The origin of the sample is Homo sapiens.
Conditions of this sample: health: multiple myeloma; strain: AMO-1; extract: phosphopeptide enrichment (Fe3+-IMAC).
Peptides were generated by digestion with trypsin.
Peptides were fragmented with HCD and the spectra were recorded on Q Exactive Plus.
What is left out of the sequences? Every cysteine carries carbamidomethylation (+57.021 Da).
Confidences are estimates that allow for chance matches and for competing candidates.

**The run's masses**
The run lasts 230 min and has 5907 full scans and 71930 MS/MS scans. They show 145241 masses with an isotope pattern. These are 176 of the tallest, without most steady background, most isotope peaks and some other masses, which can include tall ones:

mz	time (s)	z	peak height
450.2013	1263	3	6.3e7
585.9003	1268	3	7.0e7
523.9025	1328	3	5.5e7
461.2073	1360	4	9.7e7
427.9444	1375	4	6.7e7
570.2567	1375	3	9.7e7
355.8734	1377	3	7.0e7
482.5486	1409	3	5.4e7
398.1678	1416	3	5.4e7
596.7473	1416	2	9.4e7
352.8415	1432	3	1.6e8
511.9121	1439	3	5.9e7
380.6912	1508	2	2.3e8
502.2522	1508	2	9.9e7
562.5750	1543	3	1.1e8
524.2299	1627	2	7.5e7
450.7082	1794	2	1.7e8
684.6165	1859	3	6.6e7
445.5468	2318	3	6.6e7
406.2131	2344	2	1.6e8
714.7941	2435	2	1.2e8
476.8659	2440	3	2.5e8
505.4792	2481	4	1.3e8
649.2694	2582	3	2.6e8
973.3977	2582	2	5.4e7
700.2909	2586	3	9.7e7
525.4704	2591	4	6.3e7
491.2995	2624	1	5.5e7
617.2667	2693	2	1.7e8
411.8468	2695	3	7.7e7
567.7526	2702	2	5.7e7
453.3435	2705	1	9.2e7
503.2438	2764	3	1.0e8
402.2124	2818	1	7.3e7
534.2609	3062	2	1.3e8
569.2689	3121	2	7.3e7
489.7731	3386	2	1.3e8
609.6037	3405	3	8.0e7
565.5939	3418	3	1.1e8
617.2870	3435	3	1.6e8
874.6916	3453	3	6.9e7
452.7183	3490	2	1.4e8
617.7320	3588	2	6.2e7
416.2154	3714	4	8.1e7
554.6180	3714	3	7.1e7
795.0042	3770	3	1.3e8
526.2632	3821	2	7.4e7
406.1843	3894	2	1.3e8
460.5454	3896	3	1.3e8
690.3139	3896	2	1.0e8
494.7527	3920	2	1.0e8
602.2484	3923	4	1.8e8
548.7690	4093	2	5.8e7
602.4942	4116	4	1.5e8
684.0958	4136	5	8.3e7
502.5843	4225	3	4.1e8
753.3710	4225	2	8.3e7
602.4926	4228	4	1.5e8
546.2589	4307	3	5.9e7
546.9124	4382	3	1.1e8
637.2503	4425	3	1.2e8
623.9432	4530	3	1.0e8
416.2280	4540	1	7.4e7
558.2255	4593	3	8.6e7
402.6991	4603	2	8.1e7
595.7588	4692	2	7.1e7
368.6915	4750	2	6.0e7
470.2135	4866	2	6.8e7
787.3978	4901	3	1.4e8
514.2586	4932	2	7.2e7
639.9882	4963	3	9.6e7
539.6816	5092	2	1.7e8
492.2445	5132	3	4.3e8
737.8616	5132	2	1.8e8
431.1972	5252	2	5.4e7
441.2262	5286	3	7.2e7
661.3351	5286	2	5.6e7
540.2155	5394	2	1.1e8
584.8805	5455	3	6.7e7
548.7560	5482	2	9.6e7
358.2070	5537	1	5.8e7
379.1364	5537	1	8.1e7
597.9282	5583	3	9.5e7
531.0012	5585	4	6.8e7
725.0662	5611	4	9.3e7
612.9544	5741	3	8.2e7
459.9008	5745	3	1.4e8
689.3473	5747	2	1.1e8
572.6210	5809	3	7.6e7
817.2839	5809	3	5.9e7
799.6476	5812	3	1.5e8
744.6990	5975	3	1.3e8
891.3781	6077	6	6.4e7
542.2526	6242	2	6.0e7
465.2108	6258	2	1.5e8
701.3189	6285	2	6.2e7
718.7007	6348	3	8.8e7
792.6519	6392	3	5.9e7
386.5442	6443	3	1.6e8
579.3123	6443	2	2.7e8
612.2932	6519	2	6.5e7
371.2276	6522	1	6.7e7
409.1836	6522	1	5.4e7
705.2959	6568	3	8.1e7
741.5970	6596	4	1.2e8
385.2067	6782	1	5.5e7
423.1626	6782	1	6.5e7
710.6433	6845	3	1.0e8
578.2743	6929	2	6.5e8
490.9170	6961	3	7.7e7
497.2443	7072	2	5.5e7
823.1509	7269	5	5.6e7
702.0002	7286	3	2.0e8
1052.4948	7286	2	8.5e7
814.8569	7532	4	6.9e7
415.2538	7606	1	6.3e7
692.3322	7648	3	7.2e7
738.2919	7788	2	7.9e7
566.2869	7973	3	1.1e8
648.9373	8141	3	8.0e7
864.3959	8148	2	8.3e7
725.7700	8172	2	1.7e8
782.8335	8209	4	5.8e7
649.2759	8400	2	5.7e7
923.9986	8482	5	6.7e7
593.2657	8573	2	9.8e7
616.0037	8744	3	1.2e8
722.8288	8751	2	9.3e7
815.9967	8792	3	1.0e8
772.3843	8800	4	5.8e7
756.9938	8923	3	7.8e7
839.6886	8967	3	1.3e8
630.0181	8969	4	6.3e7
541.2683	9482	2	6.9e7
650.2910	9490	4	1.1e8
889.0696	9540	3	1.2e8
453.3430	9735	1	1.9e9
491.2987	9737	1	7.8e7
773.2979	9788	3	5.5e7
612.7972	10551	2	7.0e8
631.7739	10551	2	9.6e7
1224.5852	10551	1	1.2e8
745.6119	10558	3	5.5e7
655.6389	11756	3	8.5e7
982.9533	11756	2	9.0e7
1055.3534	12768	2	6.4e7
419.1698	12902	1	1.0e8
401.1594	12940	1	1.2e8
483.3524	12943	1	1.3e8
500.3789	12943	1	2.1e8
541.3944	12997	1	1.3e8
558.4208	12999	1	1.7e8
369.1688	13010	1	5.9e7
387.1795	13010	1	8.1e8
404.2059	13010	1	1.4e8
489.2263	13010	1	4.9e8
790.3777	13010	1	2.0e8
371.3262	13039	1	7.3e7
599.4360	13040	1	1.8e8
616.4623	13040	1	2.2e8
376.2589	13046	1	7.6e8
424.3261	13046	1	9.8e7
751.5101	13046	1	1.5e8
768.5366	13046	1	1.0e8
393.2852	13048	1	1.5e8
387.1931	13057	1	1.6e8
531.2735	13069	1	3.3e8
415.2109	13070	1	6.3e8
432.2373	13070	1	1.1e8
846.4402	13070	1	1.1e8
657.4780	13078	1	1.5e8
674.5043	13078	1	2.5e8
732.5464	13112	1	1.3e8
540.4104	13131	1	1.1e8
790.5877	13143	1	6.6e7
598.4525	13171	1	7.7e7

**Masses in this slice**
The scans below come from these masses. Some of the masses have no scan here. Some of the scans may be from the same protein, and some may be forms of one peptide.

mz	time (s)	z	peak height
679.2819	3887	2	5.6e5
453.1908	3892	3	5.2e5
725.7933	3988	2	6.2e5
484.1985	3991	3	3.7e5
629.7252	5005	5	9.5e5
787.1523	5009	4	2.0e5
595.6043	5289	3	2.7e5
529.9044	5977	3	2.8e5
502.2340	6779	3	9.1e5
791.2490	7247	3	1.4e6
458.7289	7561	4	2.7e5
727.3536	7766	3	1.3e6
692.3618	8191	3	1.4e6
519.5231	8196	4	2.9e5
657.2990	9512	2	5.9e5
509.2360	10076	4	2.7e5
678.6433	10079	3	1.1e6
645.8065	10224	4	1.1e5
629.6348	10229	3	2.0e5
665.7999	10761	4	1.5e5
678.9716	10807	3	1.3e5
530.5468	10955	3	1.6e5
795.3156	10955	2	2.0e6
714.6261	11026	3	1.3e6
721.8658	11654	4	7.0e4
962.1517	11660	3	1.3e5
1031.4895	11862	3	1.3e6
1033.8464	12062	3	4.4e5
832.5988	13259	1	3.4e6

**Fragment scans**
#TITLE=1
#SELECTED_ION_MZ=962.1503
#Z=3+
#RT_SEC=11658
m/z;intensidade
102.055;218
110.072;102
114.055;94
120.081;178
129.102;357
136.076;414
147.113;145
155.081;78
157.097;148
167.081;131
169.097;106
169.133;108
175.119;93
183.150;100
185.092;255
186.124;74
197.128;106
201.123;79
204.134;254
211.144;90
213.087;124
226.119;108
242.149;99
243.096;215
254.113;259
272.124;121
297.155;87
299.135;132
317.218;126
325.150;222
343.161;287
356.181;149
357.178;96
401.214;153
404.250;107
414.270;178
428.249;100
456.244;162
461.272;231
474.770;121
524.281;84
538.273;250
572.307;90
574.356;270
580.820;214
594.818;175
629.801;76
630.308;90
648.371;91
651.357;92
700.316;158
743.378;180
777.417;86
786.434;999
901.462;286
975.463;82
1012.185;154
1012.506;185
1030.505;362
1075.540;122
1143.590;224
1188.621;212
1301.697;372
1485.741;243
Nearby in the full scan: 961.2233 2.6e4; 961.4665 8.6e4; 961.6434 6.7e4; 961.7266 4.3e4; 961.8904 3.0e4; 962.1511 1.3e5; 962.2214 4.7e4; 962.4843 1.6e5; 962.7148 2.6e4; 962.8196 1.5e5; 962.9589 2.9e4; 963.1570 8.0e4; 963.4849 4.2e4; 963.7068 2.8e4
Match: KKYDLES[+79.9663]ASAILPSSAIEDPDLGSLGK
How sure: weak, 50%
Lower-ranked matches: KKYDLESAS[+79.9663]AILPSSAIEDPDLGSLGK, weak, 50%
These differ only in where the modification sits.
Peak identities (best match):
- y1, 147.113
- y2, 204.134
- y3, 317.218
- y4, 404.250
- y5, 461.272
- y6, 574.356
- y8, 786.434
- y9, 901.462
- y10, 1030.505
- y11, 1143.590
- y15, 1485.741
- y15++, 743.378
- b2++, 129.102
- b5, 648.371
- b6, 777.417
- y2-H2O, 186.124
- b10-H3PO4, 1075.540
- b10-H3PO4++, 538.273
- b11-H3PO4, 1188.621
- b11-H3PO4++, 594.818
- b12-H3PO4++, 651.357
- int PS-CO, 157.097
- int PS-H2O, 167.081
- int LP-CO, 183.150
- int PS, 185.092
- int SL, 201.123
- int LP, 211.144
- int DP, 213.087
- int PSS-H2O, 254.113
- int PSS, 272.124
- int PSSA, 343.161
- int PSSAI, 456.244
- imm E, 102.055
- imm Y, 136.076

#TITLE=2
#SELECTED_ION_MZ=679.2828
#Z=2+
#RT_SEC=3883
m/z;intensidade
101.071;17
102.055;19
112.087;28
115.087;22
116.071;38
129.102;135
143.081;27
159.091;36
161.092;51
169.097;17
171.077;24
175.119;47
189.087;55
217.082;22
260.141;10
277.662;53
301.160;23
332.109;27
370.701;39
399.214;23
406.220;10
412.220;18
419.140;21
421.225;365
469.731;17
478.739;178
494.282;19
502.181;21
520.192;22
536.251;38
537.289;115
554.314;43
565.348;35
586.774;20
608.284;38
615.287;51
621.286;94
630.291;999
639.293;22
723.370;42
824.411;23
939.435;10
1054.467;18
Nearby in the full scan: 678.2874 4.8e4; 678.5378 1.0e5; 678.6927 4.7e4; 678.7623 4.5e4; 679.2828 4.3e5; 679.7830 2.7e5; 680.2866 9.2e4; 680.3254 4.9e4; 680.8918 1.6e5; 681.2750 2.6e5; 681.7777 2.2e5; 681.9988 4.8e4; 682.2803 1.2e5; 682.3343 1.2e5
Match: STDDTWPRGS[+79.9663]R
How sure: very strong, 99%
Lower-ranked matches: n/a
Peak identities:
- y1, 175.119
- y7, 939.435
- y8, 1054.467
- b2, 189.087
- b4, 419.140
- b5, 520.192
- y3-H3PO4, 301.160
- y5-H3PO4, 554.314
- y5-H3PO4++, 277.662
- y6-H3PO4++, 370.701
- y7-H3PO4++, 421.225
- y8-H3PO4++, 478.739
- y9-H3PO4++, 536.251
- y10-H3PO4++, 586.774
- b2-H2O, 171.077
- b5-H2O, 502.181
- a2, 161.092
- parent-H3PO4++, 630.291
- int TD, 217.082
- int TDD, 332.109
- imm R-NH3, 112.087
- imm W, 159.091

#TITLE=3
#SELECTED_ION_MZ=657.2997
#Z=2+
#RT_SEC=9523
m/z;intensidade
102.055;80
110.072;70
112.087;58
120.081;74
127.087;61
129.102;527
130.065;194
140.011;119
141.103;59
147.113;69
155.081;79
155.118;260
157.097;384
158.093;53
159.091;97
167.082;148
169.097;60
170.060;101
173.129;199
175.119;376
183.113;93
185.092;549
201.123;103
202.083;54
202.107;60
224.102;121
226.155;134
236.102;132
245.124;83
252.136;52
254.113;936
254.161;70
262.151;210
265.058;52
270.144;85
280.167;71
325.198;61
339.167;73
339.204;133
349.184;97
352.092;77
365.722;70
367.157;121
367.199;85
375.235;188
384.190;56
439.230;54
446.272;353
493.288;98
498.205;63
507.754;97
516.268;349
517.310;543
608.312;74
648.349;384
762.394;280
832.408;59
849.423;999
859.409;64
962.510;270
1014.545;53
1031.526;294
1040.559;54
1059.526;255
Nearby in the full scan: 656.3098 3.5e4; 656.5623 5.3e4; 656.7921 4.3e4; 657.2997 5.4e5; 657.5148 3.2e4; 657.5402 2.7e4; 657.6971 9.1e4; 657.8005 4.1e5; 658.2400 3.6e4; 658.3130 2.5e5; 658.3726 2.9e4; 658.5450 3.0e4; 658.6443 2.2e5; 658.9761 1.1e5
Match: SPS[+79.9663]ISNMAALSR
How sure: very strong, 98%
Lower-ranked matches: n/a
Peak identities:
- y1, 175.119
- y2, 262.151
- y3, 375.235
- y4, 446.272
- y5, 517.310
- y6, 648.349
- y7, 762.394
- y8, 849.423
- y9, 962.510
- b2, 185.092
- b3, 352.092
- y1-NH3, 158.093
- y2-NH3, 245.124
- y10-H3PO4, 1031.526
- y10-H3PO4++, 516.268
- b2-H2O, 167.082
- b3-H3PO4, 254.113
- b4-H3PO4, 367.199
- a2, 157.097
- parent-H3PO4++, 608.312
- int IS-CO, 173.129
- int IS-H2O, 183.113
- int IS, 201.123
- int SN, 202.083
- int PS[+79.9663], 265.058
- imm R-NH3, 112.087

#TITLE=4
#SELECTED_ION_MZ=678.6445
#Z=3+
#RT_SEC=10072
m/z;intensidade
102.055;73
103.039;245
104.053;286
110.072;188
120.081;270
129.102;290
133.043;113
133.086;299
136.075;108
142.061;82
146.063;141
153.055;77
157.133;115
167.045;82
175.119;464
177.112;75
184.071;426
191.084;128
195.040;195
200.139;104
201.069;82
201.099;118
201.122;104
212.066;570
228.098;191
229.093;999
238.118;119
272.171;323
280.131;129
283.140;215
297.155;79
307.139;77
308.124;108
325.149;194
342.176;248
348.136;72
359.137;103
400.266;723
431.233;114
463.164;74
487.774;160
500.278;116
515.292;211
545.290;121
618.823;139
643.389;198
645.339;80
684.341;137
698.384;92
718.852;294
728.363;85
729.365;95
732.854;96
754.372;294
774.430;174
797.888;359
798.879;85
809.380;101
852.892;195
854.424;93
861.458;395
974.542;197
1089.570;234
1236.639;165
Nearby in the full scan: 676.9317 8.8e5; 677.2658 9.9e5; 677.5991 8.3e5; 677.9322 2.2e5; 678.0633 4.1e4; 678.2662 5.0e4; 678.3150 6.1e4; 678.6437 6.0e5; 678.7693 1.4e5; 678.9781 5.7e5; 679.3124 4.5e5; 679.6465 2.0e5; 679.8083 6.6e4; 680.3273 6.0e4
Match: NNLSAS[+79.9663]MFDLSMKDKPR
How sure: very strong, 99%
Lower-ranked matches: n/a
Peak identities:
- y1, 175.119
- y2, 272.171
- y3, 400.266
- y4, 515.292
- y5, 643.389
- y6, 774.430
- y7, 861.458
- y7++, 431.233
- y8, 974.542
- y8++, 487.774
- y9, 1089.570
- y9++, 545.290
- y10, 1236.639
- y10++, 618.823
- y11++, 684.341
- b2, 229.093
- b3, 342.176
- y12-H3PO4++, 718.852
- y13-H3PO4++, 754.372
- y14-H3PO4++, 797.888
- y15-H3PO4++, 854.424
- b2-NH3, 212.066
- b3-NH3, 325.149
- a2, 201.099
- int LS, 201.122
- imm M, 104.053
- imm F, 120.081

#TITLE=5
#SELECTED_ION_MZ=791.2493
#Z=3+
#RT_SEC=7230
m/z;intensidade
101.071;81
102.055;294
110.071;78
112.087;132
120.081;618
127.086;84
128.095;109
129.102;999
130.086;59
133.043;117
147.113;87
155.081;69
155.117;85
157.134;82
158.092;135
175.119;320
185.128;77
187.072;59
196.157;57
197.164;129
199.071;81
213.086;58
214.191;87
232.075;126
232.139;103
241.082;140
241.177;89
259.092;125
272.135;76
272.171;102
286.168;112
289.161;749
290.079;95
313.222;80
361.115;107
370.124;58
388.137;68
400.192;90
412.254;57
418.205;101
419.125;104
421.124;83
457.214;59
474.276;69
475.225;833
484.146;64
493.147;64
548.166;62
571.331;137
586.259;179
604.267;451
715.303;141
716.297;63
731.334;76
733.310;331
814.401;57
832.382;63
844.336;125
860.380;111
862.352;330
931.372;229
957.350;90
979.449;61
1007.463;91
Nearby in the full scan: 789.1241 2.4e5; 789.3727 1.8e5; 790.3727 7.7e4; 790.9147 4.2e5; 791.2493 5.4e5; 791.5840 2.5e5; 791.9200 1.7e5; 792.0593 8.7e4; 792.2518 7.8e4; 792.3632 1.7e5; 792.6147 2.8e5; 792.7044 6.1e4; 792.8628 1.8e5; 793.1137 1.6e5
Match: none found

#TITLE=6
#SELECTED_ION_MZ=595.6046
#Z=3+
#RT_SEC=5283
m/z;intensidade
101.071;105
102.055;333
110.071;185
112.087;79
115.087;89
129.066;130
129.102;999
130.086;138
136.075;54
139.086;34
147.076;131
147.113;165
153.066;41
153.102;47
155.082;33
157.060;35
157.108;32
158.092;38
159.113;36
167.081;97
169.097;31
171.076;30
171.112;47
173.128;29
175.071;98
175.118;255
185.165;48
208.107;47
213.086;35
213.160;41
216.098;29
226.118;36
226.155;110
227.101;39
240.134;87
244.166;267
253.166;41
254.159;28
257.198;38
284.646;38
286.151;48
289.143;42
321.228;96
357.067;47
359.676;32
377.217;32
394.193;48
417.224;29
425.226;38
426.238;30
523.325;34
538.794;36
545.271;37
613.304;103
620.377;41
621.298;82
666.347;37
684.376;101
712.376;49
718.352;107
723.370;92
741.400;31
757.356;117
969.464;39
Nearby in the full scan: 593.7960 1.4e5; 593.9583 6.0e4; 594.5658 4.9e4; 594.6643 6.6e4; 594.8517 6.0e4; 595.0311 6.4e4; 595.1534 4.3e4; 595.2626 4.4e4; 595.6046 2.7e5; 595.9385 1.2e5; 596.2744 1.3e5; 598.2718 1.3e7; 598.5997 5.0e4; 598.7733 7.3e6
Match: RPGNSTVTSS[+79.9663]PPVT[+79.9663]PK
How sure: moderate, 80%
Lower-ranked matches: RPGNSTVTS[+79.9663]SPPVT[+79.9663]PK, very weak, 10%; RPGNSTVT[+79.9663]SSPPVT[+79.9663]PK, very weak, 5%
These differ only in where the modification sits.
Peak identities (best match):
- y1, 147.113
- y2, 244.166
- y5, 621.298
- y6, 718.352
- y6++, 359.676
- b2, 254.159
- b4, 425.226
- b6, 613.304
- b7, 712.376
- y1-H2O, 129.102
- y1-NH3, 130.086
- y2-H2O, 226.155
- y5-H3PO4, 523.325
- y6-H3PO4, 620.377
- y7-H3PO4++, 394.193
- b10-H3PO4, 969.464
- a7, 684.376
- imm R-NH3, 112.087

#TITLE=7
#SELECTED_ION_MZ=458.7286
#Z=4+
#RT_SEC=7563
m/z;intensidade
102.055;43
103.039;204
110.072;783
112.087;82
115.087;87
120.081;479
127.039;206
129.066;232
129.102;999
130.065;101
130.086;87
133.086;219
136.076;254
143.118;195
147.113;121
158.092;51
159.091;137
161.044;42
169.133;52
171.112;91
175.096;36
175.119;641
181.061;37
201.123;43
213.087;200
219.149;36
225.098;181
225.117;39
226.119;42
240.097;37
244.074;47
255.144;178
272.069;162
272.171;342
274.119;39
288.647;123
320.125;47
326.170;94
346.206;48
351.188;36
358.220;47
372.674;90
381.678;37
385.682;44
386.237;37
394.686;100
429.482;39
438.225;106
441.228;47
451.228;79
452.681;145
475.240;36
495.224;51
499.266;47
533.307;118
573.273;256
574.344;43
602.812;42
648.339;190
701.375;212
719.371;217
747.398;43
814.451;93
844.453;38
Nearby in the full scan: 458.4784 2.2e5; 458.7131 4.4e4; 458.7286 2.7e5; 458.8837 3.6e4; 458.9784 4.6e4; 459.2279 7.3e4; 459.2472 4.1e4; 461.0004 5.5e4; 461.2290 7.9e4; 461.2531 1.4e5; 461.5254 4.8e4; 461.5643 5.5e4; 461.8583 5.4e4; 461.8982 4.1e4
Match: HSGKTT[+79.9663]PDIIKDWPR picked at isotope +1
How sure: moderate, 65%
Lower-ranked matches: HSGKT[+79.9663]TPDIIKDWPR picked at isotope +1, very weak, 25%
These differ only in where the modification sits.
Peak identities (best match):
- y1, 175.119
- y2, 272.171
- y4, 573.273
- y5, 701.375
- y5++, 351.188
- y6, 814.451
- b2, 225.098
- b8++, 452.681
- y1-NH3, 158.092
- y2-NH3, 255.144
- y3-NH3, 441.228
- int PDI, 326.170
- imm H, 110.072
- imm R-NH3, 112.087
- imm W, 159.091

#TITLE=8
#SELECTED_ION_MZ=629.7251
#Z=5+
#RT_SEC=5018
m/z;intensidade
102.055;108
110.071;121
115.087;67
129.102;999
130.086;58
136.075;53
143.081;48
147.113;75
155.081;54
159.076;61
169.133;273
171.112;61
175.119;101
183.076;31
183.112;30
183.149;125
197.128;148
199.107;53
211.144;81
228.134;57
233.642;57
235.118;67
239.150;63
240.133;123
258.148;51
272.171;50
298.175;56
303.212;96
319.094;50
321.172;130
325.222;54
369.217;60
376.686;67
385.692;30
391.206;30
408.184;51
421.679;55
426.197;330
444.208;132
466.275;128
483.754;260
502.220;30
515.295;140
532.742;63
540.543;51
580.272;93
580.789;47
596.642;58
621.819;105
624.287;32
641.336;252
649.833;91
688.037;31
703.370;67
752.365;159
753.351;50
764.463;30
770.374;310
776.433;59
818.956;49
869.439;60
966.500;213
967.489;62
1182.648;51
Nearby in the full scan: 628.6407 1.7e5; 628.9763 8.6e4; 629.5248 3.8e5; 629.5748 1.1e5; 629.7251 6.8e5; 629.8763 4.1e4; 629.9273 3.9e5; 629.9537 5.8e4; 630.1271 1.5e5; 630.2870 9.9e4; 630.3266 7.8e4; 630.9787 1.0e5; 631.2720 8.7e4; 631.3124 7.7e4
Match: EAKDPTQKPSPHPVKPLSAAPVEGS[+79.9663]PDRK picked at isotope +1
How sure: strong, 85%
Lower-ranked matches: n/a
Peak identities:
- y1, 147.113
- y2, 303.212
- y4, 515.295
- y4++, 258.148
- y9++, 532.742
- y14++, 752.365
- b4, 444.208
- b7, 770.374
- b7++, 385.692
- y1-H2O, 129.102
- y1-NH3, 130.086
- y6-H3PO4, 641.336
- y6-H3PO4++, 321.172
- y8-H3PO4, 869.439
- y9-H3PO4, 966.500
- y9-H3PO4++, 483.754
- y14-H3PO4++, 703.370
- b2-H2O, 183.076
- b4-H2O, 426.197
- b6-H2O, 624.287
- b7-NH3, 753.351
- b7-H2O++, 376.686
- b12-H2O++, 649.833
- a1, 102.055
- int AA-CO, 115.087
- int AA, 143.081
- int SA, 159.076
- int PV-CO, 169.133
- int PT-CO, 171.112
- int PL-CO, 183.149
- int PV, 197.128
- int PT, 199.107
- int PL, 211.144
- int PH, 235.118
- int AAP, 240.133
- int PLS, 298.175
- int PVK, 325.222
- imm H, 110.071

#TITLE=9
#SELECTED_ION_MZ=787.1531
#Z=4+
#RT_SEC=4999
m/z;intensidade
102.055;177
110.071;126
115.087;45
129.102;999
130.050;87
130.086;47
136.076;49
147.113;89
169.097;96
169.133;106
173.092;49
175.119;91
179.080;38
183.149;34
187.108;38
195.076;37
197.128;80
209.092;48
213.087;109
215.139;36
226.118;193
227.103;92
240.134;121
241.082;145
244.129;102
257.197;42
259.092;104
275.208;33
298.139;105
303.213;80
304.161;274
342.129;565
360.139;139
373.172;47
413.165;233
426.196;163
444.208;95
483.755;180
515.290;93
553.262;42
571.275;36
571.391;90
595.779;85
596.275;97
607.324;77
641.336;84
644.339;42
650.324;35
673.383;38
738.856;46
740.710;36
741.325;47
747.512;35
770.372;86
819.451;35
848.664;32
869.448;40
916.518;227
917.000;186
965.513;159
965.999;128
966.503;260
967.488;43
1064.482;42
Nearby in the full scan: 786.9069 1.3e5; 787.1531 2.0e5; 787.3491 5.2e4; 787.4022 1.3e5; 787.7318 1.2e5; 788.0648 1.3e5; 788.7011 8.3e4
Match: EAKDPTQKPSPHPVKPLSAAPVEGS[+79.9663]PDRK picked at isotope +2
How sure: moderate, 80%
Lower-ranked matches: n/a
Peak identities:
- y1, 147.113
- y2, 303.213
- y4, 515.290
- y9, 1064.482
- b4, 444.208
- b7, 770.372
- y1-H2O, 129.102
- y1-NH3, 130.086
- y6-H3PO4, 641.336
- y8-H3PO4, 869.448
- y9-H3PO4, 966.503
- y9-H3PO4++, 483.755
- b4-H2O, 426.196
- b12-NH3++, 650.324
- b17-H2O++, 917.000
- a1, 102.055
- a2, 173.092
- int AAP, 240.134
- imm H, 110.071

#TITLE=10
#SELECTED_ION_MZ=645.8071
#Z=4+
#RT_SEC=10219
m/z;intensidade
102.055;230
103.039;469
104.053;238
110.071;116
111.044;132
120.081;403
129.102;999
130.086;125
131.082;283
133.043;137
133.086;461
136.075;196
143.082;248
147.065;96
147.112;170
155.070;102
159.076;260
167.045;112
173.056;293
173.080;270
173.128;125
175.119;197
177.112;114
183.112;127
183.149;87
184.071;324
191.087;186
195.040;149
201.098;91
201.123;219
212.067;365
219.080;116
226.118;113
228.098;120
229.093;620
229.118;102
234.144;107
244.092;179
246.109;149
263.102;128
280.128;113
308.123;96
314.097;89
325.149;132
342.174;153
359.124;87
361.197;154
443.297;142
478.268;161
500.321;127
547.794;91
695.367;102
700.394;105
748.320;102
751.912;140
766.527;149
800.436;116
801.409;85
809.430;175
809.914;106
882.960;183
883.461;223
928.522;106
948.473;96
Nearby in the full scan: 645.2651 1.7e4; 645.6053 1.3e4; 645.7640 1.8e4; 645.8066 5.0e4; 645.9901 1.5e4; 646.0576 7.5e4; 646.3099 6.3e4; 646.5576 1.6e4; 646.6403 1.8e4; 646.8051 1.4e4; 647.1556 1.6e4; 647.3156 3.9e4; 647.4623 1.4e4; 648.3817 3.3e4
Match: NNLSASMFDLSMKDKPRS[+79.9663]PFSK
How sure: strong, 95%
Lower-ranked matches: n/a
Peak identities:
- y1, 147.112
- y2, 234.144
- y4, 478.268
- b2, 229.093
- b3, 342.174
- y1-H2O, 129.102
- y1-NH3, 130.086
- y7-H3PO4, 800.436
- y12-H3PO4++, 695.367
- y13-H3PO4++, 751.912
- y14-H3PO4++, 809.430
- y15-H3PO4++, 882.960
- y16-H3PO4++, 948.473
- b2-NH3, 212.067
- b3-NH3, 325.149
- a2, 201.098
- int SAS-H2O, 228.098
- int SAS, 246.109
- imm M, 104.053
- imm F, 120.081
- y15-H3PO4++ iso1, 883.461

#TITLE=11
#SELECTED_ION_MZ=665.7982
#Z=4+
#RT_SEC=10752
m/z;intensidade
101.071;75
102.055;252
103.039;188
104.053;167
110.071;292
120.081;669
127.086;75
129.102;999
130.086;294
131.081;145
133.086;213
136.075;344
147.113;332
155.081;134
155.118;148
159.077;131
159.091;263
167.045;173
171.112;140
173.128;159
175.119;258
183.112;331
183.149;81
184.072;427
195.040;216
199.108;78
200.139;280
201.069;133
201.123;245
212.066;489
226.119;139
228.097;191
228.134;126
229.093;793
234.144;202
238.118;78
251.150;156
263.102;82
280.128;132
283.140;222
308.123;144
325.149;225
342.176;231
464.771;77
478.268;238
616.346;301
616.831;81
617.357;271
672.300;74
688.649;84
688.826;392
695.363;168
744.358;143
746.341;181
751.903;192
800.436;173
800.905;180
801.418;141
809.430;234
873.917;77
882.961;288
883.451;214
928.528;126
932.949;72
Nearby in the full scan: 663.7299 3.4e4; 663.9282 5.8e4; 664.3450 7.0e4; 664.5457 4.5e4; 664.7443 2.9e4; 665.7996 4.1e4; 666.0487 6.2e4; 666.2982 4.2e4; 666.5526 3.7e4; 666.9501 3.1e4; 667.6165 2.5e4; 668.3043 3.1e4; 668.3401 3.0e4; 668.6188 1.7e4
Against scan 10, this peptide measures about 79.96 Da heavier. Recurring here: scan 10's b2, b3, y1, y2 and y4.
Match: NNLSAS[+79.9663]MFDLSMKDKPRS[+79.9663]PFSK
How sure: moderate, 65%
Lower-ranked matches: NNLS[+79.9663]ASMFDLSMKDKPRS[+79.9663]PFSK, very weak, 30%
These differ only in where the modification sits.
Peak identities (best match):
- y1, 147.113
- y2, 234.144
- y4, 478.268
- y12++, 744.358
- y13++, 800.905
- b2, 229.093
- b3, 342.176
- y1-H2O, 129.102
- y1-NH3, 130.086
- y7-H3PO4, 800.436
- y8-H3PO4, 928.528
- y8-H3PO4++, 464.771
- y12-H3PO4++, 695.363
- y13-H3PO4++, 751.903
- y14-H3PO4++, 809.430
- y15-H3PO4++, 882.961
- b2-NH3, 212.066
- b3-NH3, 325.149
- imm M, 104.053
- imm F, 120.081

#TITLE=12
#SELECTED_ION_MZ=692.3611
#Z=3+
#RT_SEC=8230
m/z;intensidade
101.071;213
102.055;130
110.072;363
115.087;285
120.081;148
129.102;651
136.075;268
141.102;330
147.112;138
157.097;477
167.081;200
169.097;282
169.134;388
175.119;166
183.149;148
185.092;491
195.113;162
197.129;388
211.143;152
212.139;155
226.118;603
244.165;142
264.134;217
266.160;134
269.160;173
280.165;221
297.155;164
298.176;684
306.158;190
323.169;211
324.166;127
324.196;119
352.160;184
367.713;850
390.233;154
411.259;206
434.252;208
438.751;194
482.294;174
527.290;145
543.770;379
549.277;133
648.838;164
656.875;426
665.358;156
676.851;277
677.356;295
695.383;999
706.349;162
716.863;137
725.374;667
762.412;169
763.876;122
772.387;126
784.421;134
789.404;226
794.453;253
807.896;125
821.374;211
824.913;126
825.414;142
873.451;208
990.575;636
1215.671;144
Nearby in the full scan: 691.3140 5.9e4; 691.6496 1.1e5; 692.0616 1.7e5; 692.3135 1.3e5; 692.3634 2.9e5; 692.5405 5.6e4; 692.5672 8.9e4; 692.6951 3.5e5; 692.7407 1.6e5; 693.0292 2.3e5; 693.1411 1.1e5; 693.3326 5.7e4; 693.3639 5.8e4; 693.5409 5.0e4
Match: SPLLAGGS[+79.9663]PPQPVVPAHKDK
How sure: very strong, 99%
Lower-ranked matches: n/a
Peak identities:
- y1, 147.112
- y3, 390.233
- y4, 527.290
- y6, 695.383
- y7, 794.453
- y9, 990.575
- y11, 1215.671
- y12++, 656.875
- b2, 185.092
- b3, 298.176
- b4, 411.259
- b5, 482.294
- y1-H2O, 129.102
- y8-NH3++, 438.751
- b2-H2O, 167.081
- b3-H2O, 280.165
- b8-H3PO4, 665.358
- b9-H3PO4, 762.412
- a2, 157.097
- int PAH, 306.158
- int PPQ, 323.169
- int PAHK, 434.252
- int PAHKD, 549.277
- imm Q, 101.071
- imm H, 110.072

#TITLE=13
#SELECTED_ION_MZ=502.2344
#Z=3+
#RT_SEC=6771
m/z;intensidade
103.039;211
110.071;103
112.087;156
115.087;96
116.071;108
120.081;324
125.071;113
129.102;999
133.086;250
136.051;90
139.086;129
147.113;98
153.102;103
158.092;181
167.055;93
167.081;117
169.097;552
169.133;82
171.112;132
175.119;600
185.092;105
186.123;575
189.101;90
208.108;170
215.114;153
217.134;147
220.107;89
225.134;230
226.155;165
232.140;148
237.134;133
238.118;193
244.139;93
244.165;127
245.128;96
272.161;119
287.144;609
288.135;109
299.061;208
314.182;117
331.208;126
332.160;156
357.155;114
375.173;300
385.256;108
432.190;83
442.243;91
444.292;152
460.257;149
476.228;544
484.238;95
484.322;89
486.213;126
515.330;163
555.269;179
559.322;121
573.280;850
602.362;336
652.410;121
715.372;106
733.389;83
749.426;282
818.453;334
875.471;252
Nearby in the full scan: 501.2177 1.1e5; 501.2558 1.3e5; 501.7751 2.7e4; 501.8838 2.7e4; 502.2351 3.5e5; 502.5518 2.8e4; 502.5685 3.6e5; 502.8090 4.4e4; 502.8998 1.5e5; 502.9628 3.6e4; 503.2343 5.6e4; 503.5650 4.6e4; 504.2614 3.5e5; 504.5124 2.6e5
Match: KPFSVSSTPTMS[+79.9663]R
How sure: moderate, 70%
Lower-ranked matches: KPFSVSSTPT[+79.9663]MSR, very weak, 25%
These differ only in where the modification sits.
Peak identities (best match):
- y1, 175.119
- b2, 226.155
- b4, 460.257
- b5, 559.322
- b7, 733.389
- y1-NH3, 158.092
- y2-H3PO4, 244.139
- y4-H3PO4, 476.228
- y5-H3PO4, 573.280
- y5-H3PO4++, 287.144
- b4-H2O, 442.243
- b7-H2O, 715.372
- int PFS, 332.160
- imm R-NH3, 112.087
- imm F, 120.081

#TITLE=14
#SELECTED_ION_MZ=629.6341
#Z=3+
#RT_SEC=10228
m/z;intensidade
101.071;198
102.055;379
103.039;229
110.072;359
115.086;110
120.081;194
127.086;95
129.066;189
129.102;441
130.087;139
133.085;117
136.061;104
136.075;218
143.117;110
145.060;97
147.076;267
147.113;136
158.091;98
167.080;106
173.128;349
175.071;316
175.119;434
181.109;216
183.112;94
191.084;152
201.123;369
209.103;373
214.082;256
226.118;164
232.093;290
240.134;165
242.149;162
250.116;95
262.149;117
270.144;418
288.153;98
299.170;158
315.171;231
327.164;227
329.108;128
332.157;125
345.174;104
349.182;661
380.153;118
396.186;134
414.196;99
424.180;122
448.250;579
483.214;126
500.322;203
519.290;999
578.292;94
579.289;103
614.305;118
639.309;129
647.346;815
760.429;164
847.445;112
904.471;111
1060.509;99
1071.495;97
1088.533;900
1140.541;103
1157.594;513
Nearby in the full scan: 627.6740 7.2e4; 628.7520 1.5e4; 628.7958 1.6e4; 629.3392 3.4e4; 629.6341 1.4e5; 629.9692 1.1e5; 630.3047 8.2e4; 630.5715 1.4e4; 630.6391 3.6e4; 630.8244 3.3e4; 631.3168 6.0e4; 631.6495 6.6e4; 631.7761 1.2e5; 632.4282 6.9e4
Match: SSISGSLPS[+79.9663]SGSLQAVSSR
How sure: weak, 40%
Lower-ranked matches: SSISGSLPSS[+79.9663]GSLQAVSSR, weak, 40%; SSISGSLPSSGS[+79.9663]LQAVSSR, very weak, 15%
These differ only in where the modification sits.
Peak identities (best match):
- y1, 175.119
- y2, 262.149
- y3, 349.182
- y4, 448.250
- y5, 519.290
- y6, 647.346
- y7, 760.429
- y9, 904.471
- b2, 175.071
- b3, 288.153
- y1-NH3, 158.091
- y3-NH3, 332.157
- y6-H2O++, 315.171
- y12-H3PO4, 1157.594
- b3-H2O, 270.144
- b5-H2O, 414.196
- b7-H2O, 614.305
- a2, 147.076
- int SG, 145.060
- int SI-CO, 173.128
- int SI-H2O, 183.112
- int SI, 201.123
- int SGS-H2O, 214.082
- int SGS, 232.093
- int LQ, 242.149
- int QAV, 299.170
- int SISG, 345.174
- imm Q, 101.071

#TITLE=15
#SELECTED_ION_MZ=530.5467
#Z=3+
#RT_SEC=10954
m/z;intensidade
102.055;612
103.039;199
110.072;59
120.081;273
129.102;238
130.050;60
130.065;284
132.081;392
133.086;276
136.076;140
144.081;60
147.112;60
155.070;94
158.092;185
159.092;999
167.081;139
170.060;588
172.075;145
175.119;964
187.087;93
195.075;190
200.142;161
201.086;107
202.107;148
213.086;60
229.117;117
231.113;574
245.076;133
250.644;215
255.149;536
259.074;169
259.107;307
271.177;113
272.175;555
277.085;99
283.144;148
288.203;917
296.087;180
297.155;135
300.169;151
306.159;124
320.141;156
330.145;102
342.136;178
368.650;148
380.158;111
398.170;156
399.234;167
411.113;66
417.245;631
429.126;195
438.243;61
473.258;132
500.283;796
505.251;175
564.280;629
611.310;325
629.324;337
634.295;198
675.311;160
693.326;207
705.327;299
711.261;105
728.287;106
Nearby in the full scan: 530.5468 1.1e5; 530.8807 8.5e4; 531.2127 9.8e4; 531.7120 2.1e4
Match: WLDES[+79.9663]DAEM[+15.9949]ELR
How sure: very strong, 99%
Lower-ranked matches: n/a
Peak identities:
- y1, 175.119
- y2, 288.203
- y3, 417.245
- y4, 564.280
- y5, 693.326
- b2, 300.169
- y1-NH3, 158.092
- y2-NH3, 271.177
- y3-H2O, 399.234
- y4-CH4SO, 500.283
- y5-CH4SO, 629.324
- y5-H2O, 675.311
- b6-H3PO4, 728.287
- a2, 272.175
- imm E, 102.055
- imm W, 159.092

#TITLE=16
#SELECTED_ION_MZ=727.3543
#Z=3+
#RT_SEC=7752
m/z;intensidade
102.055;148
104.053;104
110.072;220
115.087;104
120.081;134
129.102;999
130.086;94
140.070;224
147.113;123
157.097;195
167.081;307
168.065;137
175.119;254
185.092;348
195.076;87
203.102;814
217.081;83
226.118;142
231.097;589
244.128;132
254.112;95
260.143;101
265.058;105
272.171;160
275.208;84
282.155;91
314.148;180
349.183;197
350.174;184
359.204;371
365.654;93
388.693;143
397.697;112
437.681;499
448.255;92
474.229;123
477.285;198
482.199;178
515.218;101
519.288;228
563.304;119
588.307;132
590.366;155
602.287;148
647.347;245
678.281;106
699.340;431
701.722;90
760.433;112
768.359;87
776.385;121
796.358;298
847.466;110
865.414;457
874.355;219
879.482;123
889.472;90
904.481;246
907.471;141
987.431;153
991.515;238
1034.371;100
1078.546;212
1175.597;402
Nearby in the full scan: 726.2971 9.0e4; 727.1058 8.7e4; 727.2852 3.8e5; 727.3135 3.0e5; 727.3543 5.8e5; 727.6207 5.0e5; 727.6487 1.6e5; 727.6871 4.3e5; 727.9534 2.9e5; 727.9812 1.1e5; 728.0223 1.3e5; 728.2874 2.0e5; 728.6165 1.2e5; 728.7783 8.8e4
Match: HRSS[+79.9663]ISGSLPSSGSLQAVSSR
How sure: weak, 55%
Lower-ranked matches: HRS[+79.9663]SISGSLPSSGSLQAVSSR, very weak, 35%; HRSSIS[+79.9663]GSLPSSGSLQAVSSR, very weak, 10%
These differ only in where the modification sits.
Peak identities (best match):
- y1, 175.119
- y3, 349.183
- y4, 448.255
- y5, 519.288
- y5++, 260.143
- y6, 647.347
- y7, 760.433
- y8, 847.466
- y9, 904.481
- y10, 991.515
- y11, 1078.546
- y12, 1175.597
- y12++, 588.307
- b5-H3PO4, 563.304
- b5-H3PO4++, 282.155
- b6-H2O++, 365.654
- b8-H2O, 874.355
- b8-H3PO4++, 397.697
- b8-H2O++, 437.681
- b9-H3PO4, 907.471
- b9-H2O, 987.431
- imm H, 110.072

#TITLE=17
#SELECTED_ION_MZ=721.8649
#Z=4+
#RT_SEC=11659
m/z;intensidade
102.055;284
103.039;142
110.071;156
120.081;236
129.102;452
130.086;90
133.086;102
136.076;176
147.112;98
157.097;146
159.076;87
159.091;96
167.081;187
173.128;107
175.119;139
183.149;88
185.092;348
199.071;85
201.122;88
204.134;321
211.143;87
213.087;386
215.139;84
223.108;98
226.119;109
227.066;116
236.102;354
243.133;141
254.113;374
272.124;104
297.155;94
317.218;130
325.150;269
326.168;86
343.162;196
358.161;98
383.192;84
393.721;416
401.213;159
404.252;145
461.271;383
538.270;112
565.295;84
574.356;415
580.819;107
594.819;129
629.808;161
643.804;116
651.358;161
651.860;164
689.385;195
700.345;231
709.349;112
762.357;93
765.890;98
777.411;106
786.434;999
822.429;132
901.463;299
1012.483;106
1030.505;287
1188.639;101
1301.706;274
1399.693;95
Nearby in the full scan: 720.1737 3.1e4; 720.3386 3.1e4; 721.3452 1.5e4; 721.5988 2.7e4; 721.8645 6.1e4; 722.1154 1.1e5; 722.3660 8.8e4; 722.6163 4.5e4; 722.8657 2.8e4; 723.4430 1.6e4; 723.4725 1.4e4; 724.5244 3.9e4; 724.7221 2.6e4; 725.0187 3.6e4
Match: KKYDLES[+79.9663]ASAILPSSAIEDPDLGSLGK
How sure: weak, 55%
Lower-ranked matches: KKYDLESAS[+79.9663]AILPSSAIEDPDLGSLGK, weak, 45%
These differ only in where the modification sits.
Peak identities (best match):
- y1, 147.112
- y2, 204.134
- y3, 317.218
- y4, 404.252
- y5, 461.271
- y6, 574.356
- y7, 689.385
- y8, 786.434
- y8++, 393.721
- y9, 901.463
- y10, 1030.505
- b2++, 129.102
- b6, 777.411
- b11++, 643.804
- b12, 1399.693
- b12++, 700.345
- y1-NH3, 130.086
- b10-H3PO4++, 538.270
- b11-H3PO4++, 594.819
- b12-H3PO4, 1301.706
- b12-H3PO4++, 651.358
- b16-H3PO4++, 822.429
- int PS-CO, 157.097
- int AS, 159.076
- int PS-H2O, 167.081
- int SL-CO, 173.128
- int LP-CO, 183.149
- int PS, 185.092
- int SL, 201.122
- int LP, 211.143
- int DP, 213.087
- int LE-CO, 215.139
- int LE, 243.133
- int PSS-H2O, 254.113
- int PSS, 272.124
- int PDL, 326.168
- int PSSA, 343.162
- int DLE, 358.161
- int PDLG, 383.192
- imm E, 102.055
- imm Y, 136.076
- b12-H3PO4++ iso1, 651.860

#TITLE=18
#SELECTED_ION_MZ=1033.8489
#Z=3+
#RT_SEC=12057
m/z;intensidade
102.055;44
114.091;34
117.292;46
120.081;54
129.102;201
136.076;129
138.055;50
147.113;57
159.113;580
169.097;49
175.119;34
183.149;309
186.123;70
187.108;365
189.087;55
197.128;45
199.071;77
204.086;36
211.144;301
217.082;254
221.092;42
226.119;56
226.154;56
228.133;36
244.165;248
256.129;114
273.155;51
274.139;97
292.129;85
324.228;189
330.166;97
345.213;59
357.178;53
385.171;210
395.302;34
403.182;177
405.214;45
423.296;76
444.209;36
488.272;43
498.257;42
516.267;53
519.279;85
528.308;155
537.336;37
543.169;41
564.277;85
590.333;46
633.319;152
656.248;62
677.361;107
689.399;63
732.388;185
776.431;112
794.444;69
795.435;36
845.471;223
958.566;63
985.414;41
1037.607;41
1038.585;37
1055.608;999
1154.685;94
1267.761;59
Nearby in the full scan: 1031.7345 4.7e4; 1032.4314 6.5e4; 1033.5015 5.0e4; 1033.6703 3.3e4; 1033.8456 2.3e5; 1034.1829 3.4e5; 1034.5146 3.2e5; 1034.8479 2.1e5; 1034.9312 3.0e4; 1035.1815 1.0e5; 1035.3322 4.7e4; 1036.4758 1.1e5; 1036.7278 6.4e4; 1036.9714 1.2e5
Match: SVSEINSDDELS[+79.9663]GKGYALVPIIVNSSTPK
How sure: weak, 40%
Lower-ranked matches: SVSEINSDDELSGKGY[+79.9663]ALVPIIVNSSTPK, very weak, 30%; SVSEINS[+79.9663]DDELSGKGYALVPIIVNSSTPK, very weak, 25%
These differ only in where the modification sits.
Peak identities (best match):
- y1, 147.113
- y2, 244.165
- y3, 345.213
- y5, 519.279
- y6, 633.319
- y7, 732.388
- y8, 845.471
- y10, 1055.608
- y10++, 528.308
- y11, 1154.685
- y12, 1267.761
- b2, 187.108
- b3, 274.139
- b4, 403.182
- b5, 516.267
- y1-H2O, 129.102
- y2-H2O, 226.154
- y10-H2O, 1037.607
- y10-NH3, 1038.585
- b2-H2O, 169.097
- b3-H2O, 256.129
- b4-H2O, 385.171
- b5-H2O, 498.257
- a2, 159.113
- a5, 488.272
- int PI-CO, 183.149
- int GK, 186.123
- int ST, 189.087
- int VP, 197.128
- int SE-H2O, 199.071
- int PI, 211.144
- int SE, 217.082
- int GY, 221.092
- int IN, 228.133
- int GYA, 292.129
- int PII, 324.228
- int SEI, 330.166
- int EIN, 357.178
- int GYAL, 405.214
- int LVPI, 423.296
- int SEIN, 444.209
- int PIIVN, 537.336
- imm E, 102.055
- imm Y, 136.076

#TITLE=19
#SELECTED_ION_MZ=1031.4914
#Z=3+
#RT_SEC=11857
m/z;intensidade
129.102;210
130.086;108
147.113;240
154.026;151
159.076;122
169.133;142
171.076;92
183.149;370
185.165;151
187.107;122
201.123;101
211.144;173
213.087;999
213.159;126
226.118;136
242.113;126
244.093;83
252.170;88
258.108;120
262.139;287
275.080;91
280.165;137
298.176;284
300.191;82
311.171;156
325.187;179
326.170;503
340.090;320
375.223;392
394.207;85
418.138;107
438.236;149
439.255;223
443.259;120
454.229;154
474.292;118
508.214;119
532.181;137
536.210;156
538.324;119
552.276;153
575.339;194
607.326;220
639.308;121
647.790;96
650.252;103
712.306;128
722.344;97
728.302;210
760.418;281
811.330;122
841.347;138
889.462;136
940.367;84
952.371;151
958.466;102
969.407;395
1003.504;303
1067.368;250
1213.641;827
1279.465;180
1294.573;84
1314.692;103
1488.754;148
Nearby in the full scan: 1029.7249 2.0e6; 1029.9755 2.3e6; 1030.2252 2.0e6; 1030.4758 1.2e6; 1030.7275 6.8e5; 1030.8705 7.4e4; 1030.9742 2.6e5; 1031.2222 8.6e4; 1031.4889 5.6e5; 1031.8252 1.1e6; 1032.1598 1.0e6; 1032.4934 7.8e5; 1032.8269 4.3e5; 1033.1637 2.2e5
Match: SAT[+79.9663]PVNCEQPDILVSSTPINEGQTVLDK
How sure: strong, 85%
Lower-ranked matches: S[+79.9663]ATPVNCEQPDILVSSTPINEGQTVLDK, very weak, 10%
These differ only in where the modification sits.
Peak identities (best match):
- y1, 147.113
- y2, 262.139
- y3, 375.223
- y4, 474.292
- y5, 575.339
- y7, 760.418
- y8, 889.462
- y9, 1003.504
- y11, 1213.641
- y11++, 607.326
- y12, 1314.692
- y14, 1488.754
- b2, 159.076
- b3, 340.090
- b5, 536.210
- b6, 650.252
- b11, 1279.465
- y1-H2O, 129.102
- y1-NH3, 130.086
- b3-H3PO4, 242.113
- b5-H3PO4, 438.236
- b6-H3PO4, 552.276
- b7-H3PO4, 712.306
- b8-H3PO4, 841.347
- b9-H3PO4, 969.407
- b12-H3PO4, 1294.573
- a5, 508.214
- int PI-CO, 183.149
- int LV-CO, 185.165
- int VS, 187.107
- int TV, 201.123
- int PI, 211.144
- int PD, 213.087
- int LV, 213.159
- int QP, 226.118
- int NE, 244.093
- int EQ, 258.108
- int NC, 275.080
- int LVS, 300.191
- int PVN, 311.171
- int PIN, 325.187
- int PDI, 326.170
- int CEQ, 418.138
- int PDIL, 439.255
- int QPDI, 454.229
- int NCEQ, 532.181
- int PDILV, 538.324
- int PINEGQ, 639.308
- int PVNCEQ, 728.302

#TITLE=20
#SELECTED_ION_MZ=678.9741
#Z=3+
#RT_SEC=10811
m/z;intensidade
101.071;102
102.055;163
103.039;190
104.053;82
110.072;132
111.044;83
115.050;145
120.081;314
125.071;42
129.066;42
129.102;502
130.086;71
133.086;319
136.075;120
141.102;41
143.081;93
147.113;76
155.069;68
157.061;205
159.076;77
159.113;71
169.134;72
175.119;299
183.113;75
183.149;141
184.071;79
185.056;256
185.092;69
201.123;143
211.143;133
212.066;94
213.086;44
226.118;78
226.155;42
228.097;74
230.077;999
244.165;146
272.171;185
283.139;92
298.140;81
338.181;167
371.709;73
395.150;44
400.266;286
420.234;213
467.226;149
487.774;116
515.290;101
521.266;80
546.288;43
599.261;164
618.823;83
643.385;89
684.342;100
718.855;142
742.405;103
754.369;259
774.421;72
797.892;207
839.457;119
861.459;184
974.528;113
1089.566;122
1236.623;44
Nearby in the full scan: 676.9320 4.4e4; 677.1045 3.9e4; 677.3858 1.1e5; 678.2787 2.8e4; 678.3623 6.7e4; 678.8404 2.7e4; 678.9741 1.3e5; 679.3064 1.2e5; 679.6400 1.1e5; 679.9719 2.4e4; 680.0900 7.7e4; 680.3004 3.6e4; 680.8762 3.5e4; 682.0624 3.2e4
Match: NN[+0.9840]LS[+79.9663]ASMFDLSMKDKPR
How sure: weak, 40%
Lower-ranked matches: N[+0.9840]NLS[+79.9663]ASMFDLSMKDKPR, very weak, 25%; NNLSAS[+79.9663]MFDLSMKDKPR picked at isotope +1, very weak, 20%
Peak identities (best match):
- y1, 175.119
- y2, 272.171
- y3, 400.266
- y4, 515.290
- y5, 643.385
- y6, 774.421
- y7, 861.459
- y8, 974.528
- y8++, 487.774
- y9, 1089.566
- y10, 1236.623
- y10++, 618.823
- y11++, 684.342
- b2, 230.077
- y12-H2O++, 718.855
- y13-H2O++, 754.369
- y14-H3PO4++, 797.892
- b2-H2O, 212.066
- int AS, 159.076
- int LS-H2O, 183.113
- int LS, 201.123
- int KP, 226.155
- imm M, 104.053
- imm F, 120.081

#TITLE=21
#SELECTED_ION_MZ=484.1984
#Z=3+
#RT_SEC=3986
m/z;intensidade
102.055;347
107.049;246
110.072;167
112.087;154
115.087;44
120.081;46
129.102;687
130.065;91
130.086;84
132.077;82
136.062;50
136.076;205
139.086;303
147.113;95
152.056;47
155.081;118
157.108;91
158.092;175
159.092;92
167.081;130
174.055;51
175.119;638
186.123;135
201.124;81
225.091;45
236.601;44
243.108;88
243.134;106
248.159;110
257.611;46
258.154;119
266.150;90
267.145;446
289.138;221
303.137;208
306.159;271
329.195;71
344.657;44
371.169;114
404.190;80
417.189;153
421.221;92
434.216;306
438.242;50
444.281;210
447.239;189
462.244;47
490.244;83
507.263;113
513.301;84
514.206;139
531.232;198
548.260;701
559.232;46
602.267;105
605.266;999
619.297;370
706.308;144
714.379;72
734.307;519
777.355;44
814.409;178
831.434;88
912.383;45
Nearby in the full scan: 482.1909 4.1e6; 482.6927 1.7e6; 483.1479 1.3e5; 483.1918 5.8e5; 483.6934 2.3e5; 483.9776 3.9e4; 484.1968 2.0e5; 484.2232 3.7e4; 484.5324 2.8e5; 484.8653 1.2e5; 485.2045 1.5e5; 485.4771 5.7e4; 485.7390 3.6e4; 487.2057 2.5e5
Match: RTYS[+79.9663]DEANQMR
How sure: very strong, 99%
Lower-ranked matches: n/a
Peak identities:
- y1, 175.119
- y2, 306.159
- y3, 434.216
- y4, 548.260
- y5, 619.297
- b2, 258.154
- b3, 421.221
- y1-H2O, 157.108
- y1-NH3, 158.092
- y3-NH3, 417.189
- y4-NH3, 531.232
- y5-NH3, 602.267
- b3-NH3, 404.190
- b4-H3PO4, 490.244
- b5-H3PO4, 605.266
- b5-H3PO4++, 303.137
- b6-H3PO4, 734.307
- int NQ, 243.108
- imm E, 102.055
- imm R-NH3, 112.087
- imm Y, 136.076

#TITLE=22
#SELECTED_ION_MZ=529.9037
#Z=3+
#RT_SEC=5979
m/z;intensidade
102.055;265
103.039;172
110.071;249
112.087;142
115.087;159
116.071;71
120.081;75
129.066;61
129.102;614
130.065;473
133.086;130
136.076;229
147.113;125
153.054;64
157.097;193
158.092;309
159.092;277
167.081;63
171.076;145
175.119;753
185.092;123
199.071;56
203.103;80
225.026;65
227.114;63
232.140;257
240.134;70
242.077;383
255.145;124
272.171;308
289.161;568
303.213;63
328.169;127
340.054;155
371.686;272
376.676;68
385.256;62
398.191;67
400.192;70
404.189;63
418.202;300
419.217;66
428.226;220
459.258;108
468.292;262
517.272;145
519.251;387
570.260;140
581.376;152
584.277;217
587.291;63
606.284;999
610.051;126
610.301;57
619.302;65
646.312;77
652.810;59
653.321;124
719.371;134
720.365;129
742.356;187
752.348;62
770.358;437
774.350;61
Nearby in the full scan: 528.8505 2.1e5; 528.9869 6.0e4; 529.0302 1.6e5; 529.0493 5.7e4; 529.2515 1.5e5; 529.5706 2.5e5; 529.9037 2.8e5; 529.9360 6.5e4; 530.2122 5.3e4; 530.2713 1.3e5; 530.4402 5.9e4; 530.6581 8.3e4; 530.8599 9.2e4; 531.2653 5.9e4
Match: SPSRSS[+79.9663]WLSTEGGR picked at isotope +1
How sure: weak, 45%
Lower-ranked matches: SPSRS[+79.9663]SWLSTEGGR picked at isotope +1, very weak, 35%; S[+79.9663]PSRSSWLSTEGGR picked at isotope +1, very weak, 10%; SPS[+79.9663]RSSWLSTEGGR picked at isotope +1, very weak, 5%
These differ only in where the modification sits.
Peak identities (best match):
- y1, 175.119
- y2, 232.140
- y3, 289.161
- y4, 418.202
- y5, 519.251
- y6, 606.284
- y7, 719.371
- b2, 185.092
- b4, 428.226
- y1-NH3, 158.092
- y4-H2O, 400.192
- b2-H2O, 167.081
- b6-H3PO4, 584.277
- b7-H3PO4, 770.358
- a2, 157.097
- imm E, 102.055
- imm R-NH3, 112.087
- imm W, 159.092

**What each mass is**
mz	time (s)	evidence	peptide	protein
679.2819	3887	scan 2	STDDTWPRGS[+79.9663]R	RAB11FIP5
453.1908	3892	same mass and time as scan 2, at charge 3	STDDTWPRGS[+79.9663]R	RAB11FIP5
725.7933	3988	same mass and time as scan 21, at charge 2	RTYS[+79.9663]DEANQMR	RAB11FIP5
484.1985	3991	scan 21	RTYS[+79.9663]DEANQMR	RAB11FIP5
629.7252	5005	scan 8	EAKDPTQKPSPHPVKPLSAAPVEGS[+79.9663]PDRK picked at isotope +1	RAB11FIP5
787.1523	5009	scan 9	EAKDPTQKPSPHPVKPLSAAPVEGS[+79.9663]PDRK picked at isotope +2 (uncertain)	RAB11FIP5, if the peptide is right
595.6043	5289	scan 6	RPGNSTVTSS[+79.9663]PPVT[+79.9663]PK (site uncertain)	TICRR
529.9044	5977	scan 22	SPSRSS[+79.9663]WLSTEGGR picked at isotope +1 (site uncertain)	RAB11FIP5
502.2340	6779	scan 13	KPFSVSSTPTMS[+79.9663]R (site uncertain)	TMF1
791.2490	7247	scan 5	unassigned	-
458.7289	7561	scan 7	HSGKTT[+79.9663]PDIIKDWPR picked at isotope +1 (site uncertain)	TICRR
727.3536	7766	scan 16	HRSS[+79.9663]ISGSLPSSGSLQAVSSR (site uncertain)	RAB11FIP5
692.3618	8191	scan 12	SPLLAGGS[+79.9663]PPQPVVPAHKDK	NUP35
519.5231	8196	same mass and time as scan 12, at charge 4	SPLLAGGS[+79.9663]PPQPVVPAHKDK	NUP35
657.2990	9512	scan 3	SPS[+79.9663]ISNMAALSR	ANAPC1
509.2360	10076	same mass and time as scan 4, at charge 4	NNLSAS[+79.9663]MFDLSMKDKPR	RAB11FIP5
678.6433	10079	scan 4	NNLSAS[+79.9663]MFDLSMKDKPR	RAB11FIP5
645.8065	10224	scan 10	NNLSASMFDLSMKDKPRS[+79.9663]PFSK	RAB11FIP5
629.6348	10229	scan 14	SSISGSLPS[+79.9663]SGSLQAVSSR (site uncertain)	RAB11FIP5
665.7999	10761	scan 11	NNLSAS[+79.9663]MFDLSMKDKPRS[+79.9663]PFSK (site uncertain)	RAB11FIP5
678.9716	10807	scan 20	NN[+0.9840]LS[+79.9663]ASMFDLSMKDKPR (modification uncertain)	RAB11FIP5
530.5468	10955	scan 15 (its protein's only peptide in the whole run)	WLDES[+79.9663]DAEM[+15.9949]ELR	HACD3 (rests on one peptide)
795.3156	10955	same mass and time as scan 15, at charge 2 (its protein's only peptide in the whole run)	WLDES[+79.9663]DAEM[+15.9949]ELR	HACD3 (rests on one peptide)
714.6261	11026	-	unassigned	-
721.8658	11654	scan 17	KKYDLES[+79.9663]ASAILPSSAIEDPDLGSLGK (site uncertain)	RAB11FIP5
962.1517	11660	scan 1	KKYDLES[+79.9663]ASAILPSSAIEDPDLGSLGK (site uncertain)	RAB11FIP5
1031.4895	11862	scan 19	SAT[+79.9663]PVNCEQPDILVSSTPINEGQTVLDK (site uncertain)	TMF1
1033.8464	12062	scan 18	SVSEINSDDELS[+79.9663]GKGYALVPIIVNSSTPK (site uncertain)	TMF1
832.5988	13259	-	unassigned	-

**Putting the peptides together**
- Scans 1, 2, 4, 8, 10, 11, 14, 16, 17, 20, 21 and 22: 9 peptides of Rab11 family-interacting protein 5 (RAB11FIP5, Q9BXF6). These scans cover residues 171-192, 201-227, 278-291, 304-314, 354-374, 382-392 and 514-542 of its 653 residues. Scan 9 may belong here too.
- Scans 6 and 7: 2 peptides of Treslin (TICRR, Q7Z2Z1). These scans cover residues 1294-1309 and 1673-1687 of its 1910 residues.
- Scans 13, 18 and 19: 3 peptides of TATA element modulatory factor (TMF1, P82094). These scans cover residues 338-366, 399-426 and 922-934 of its 1093 residues.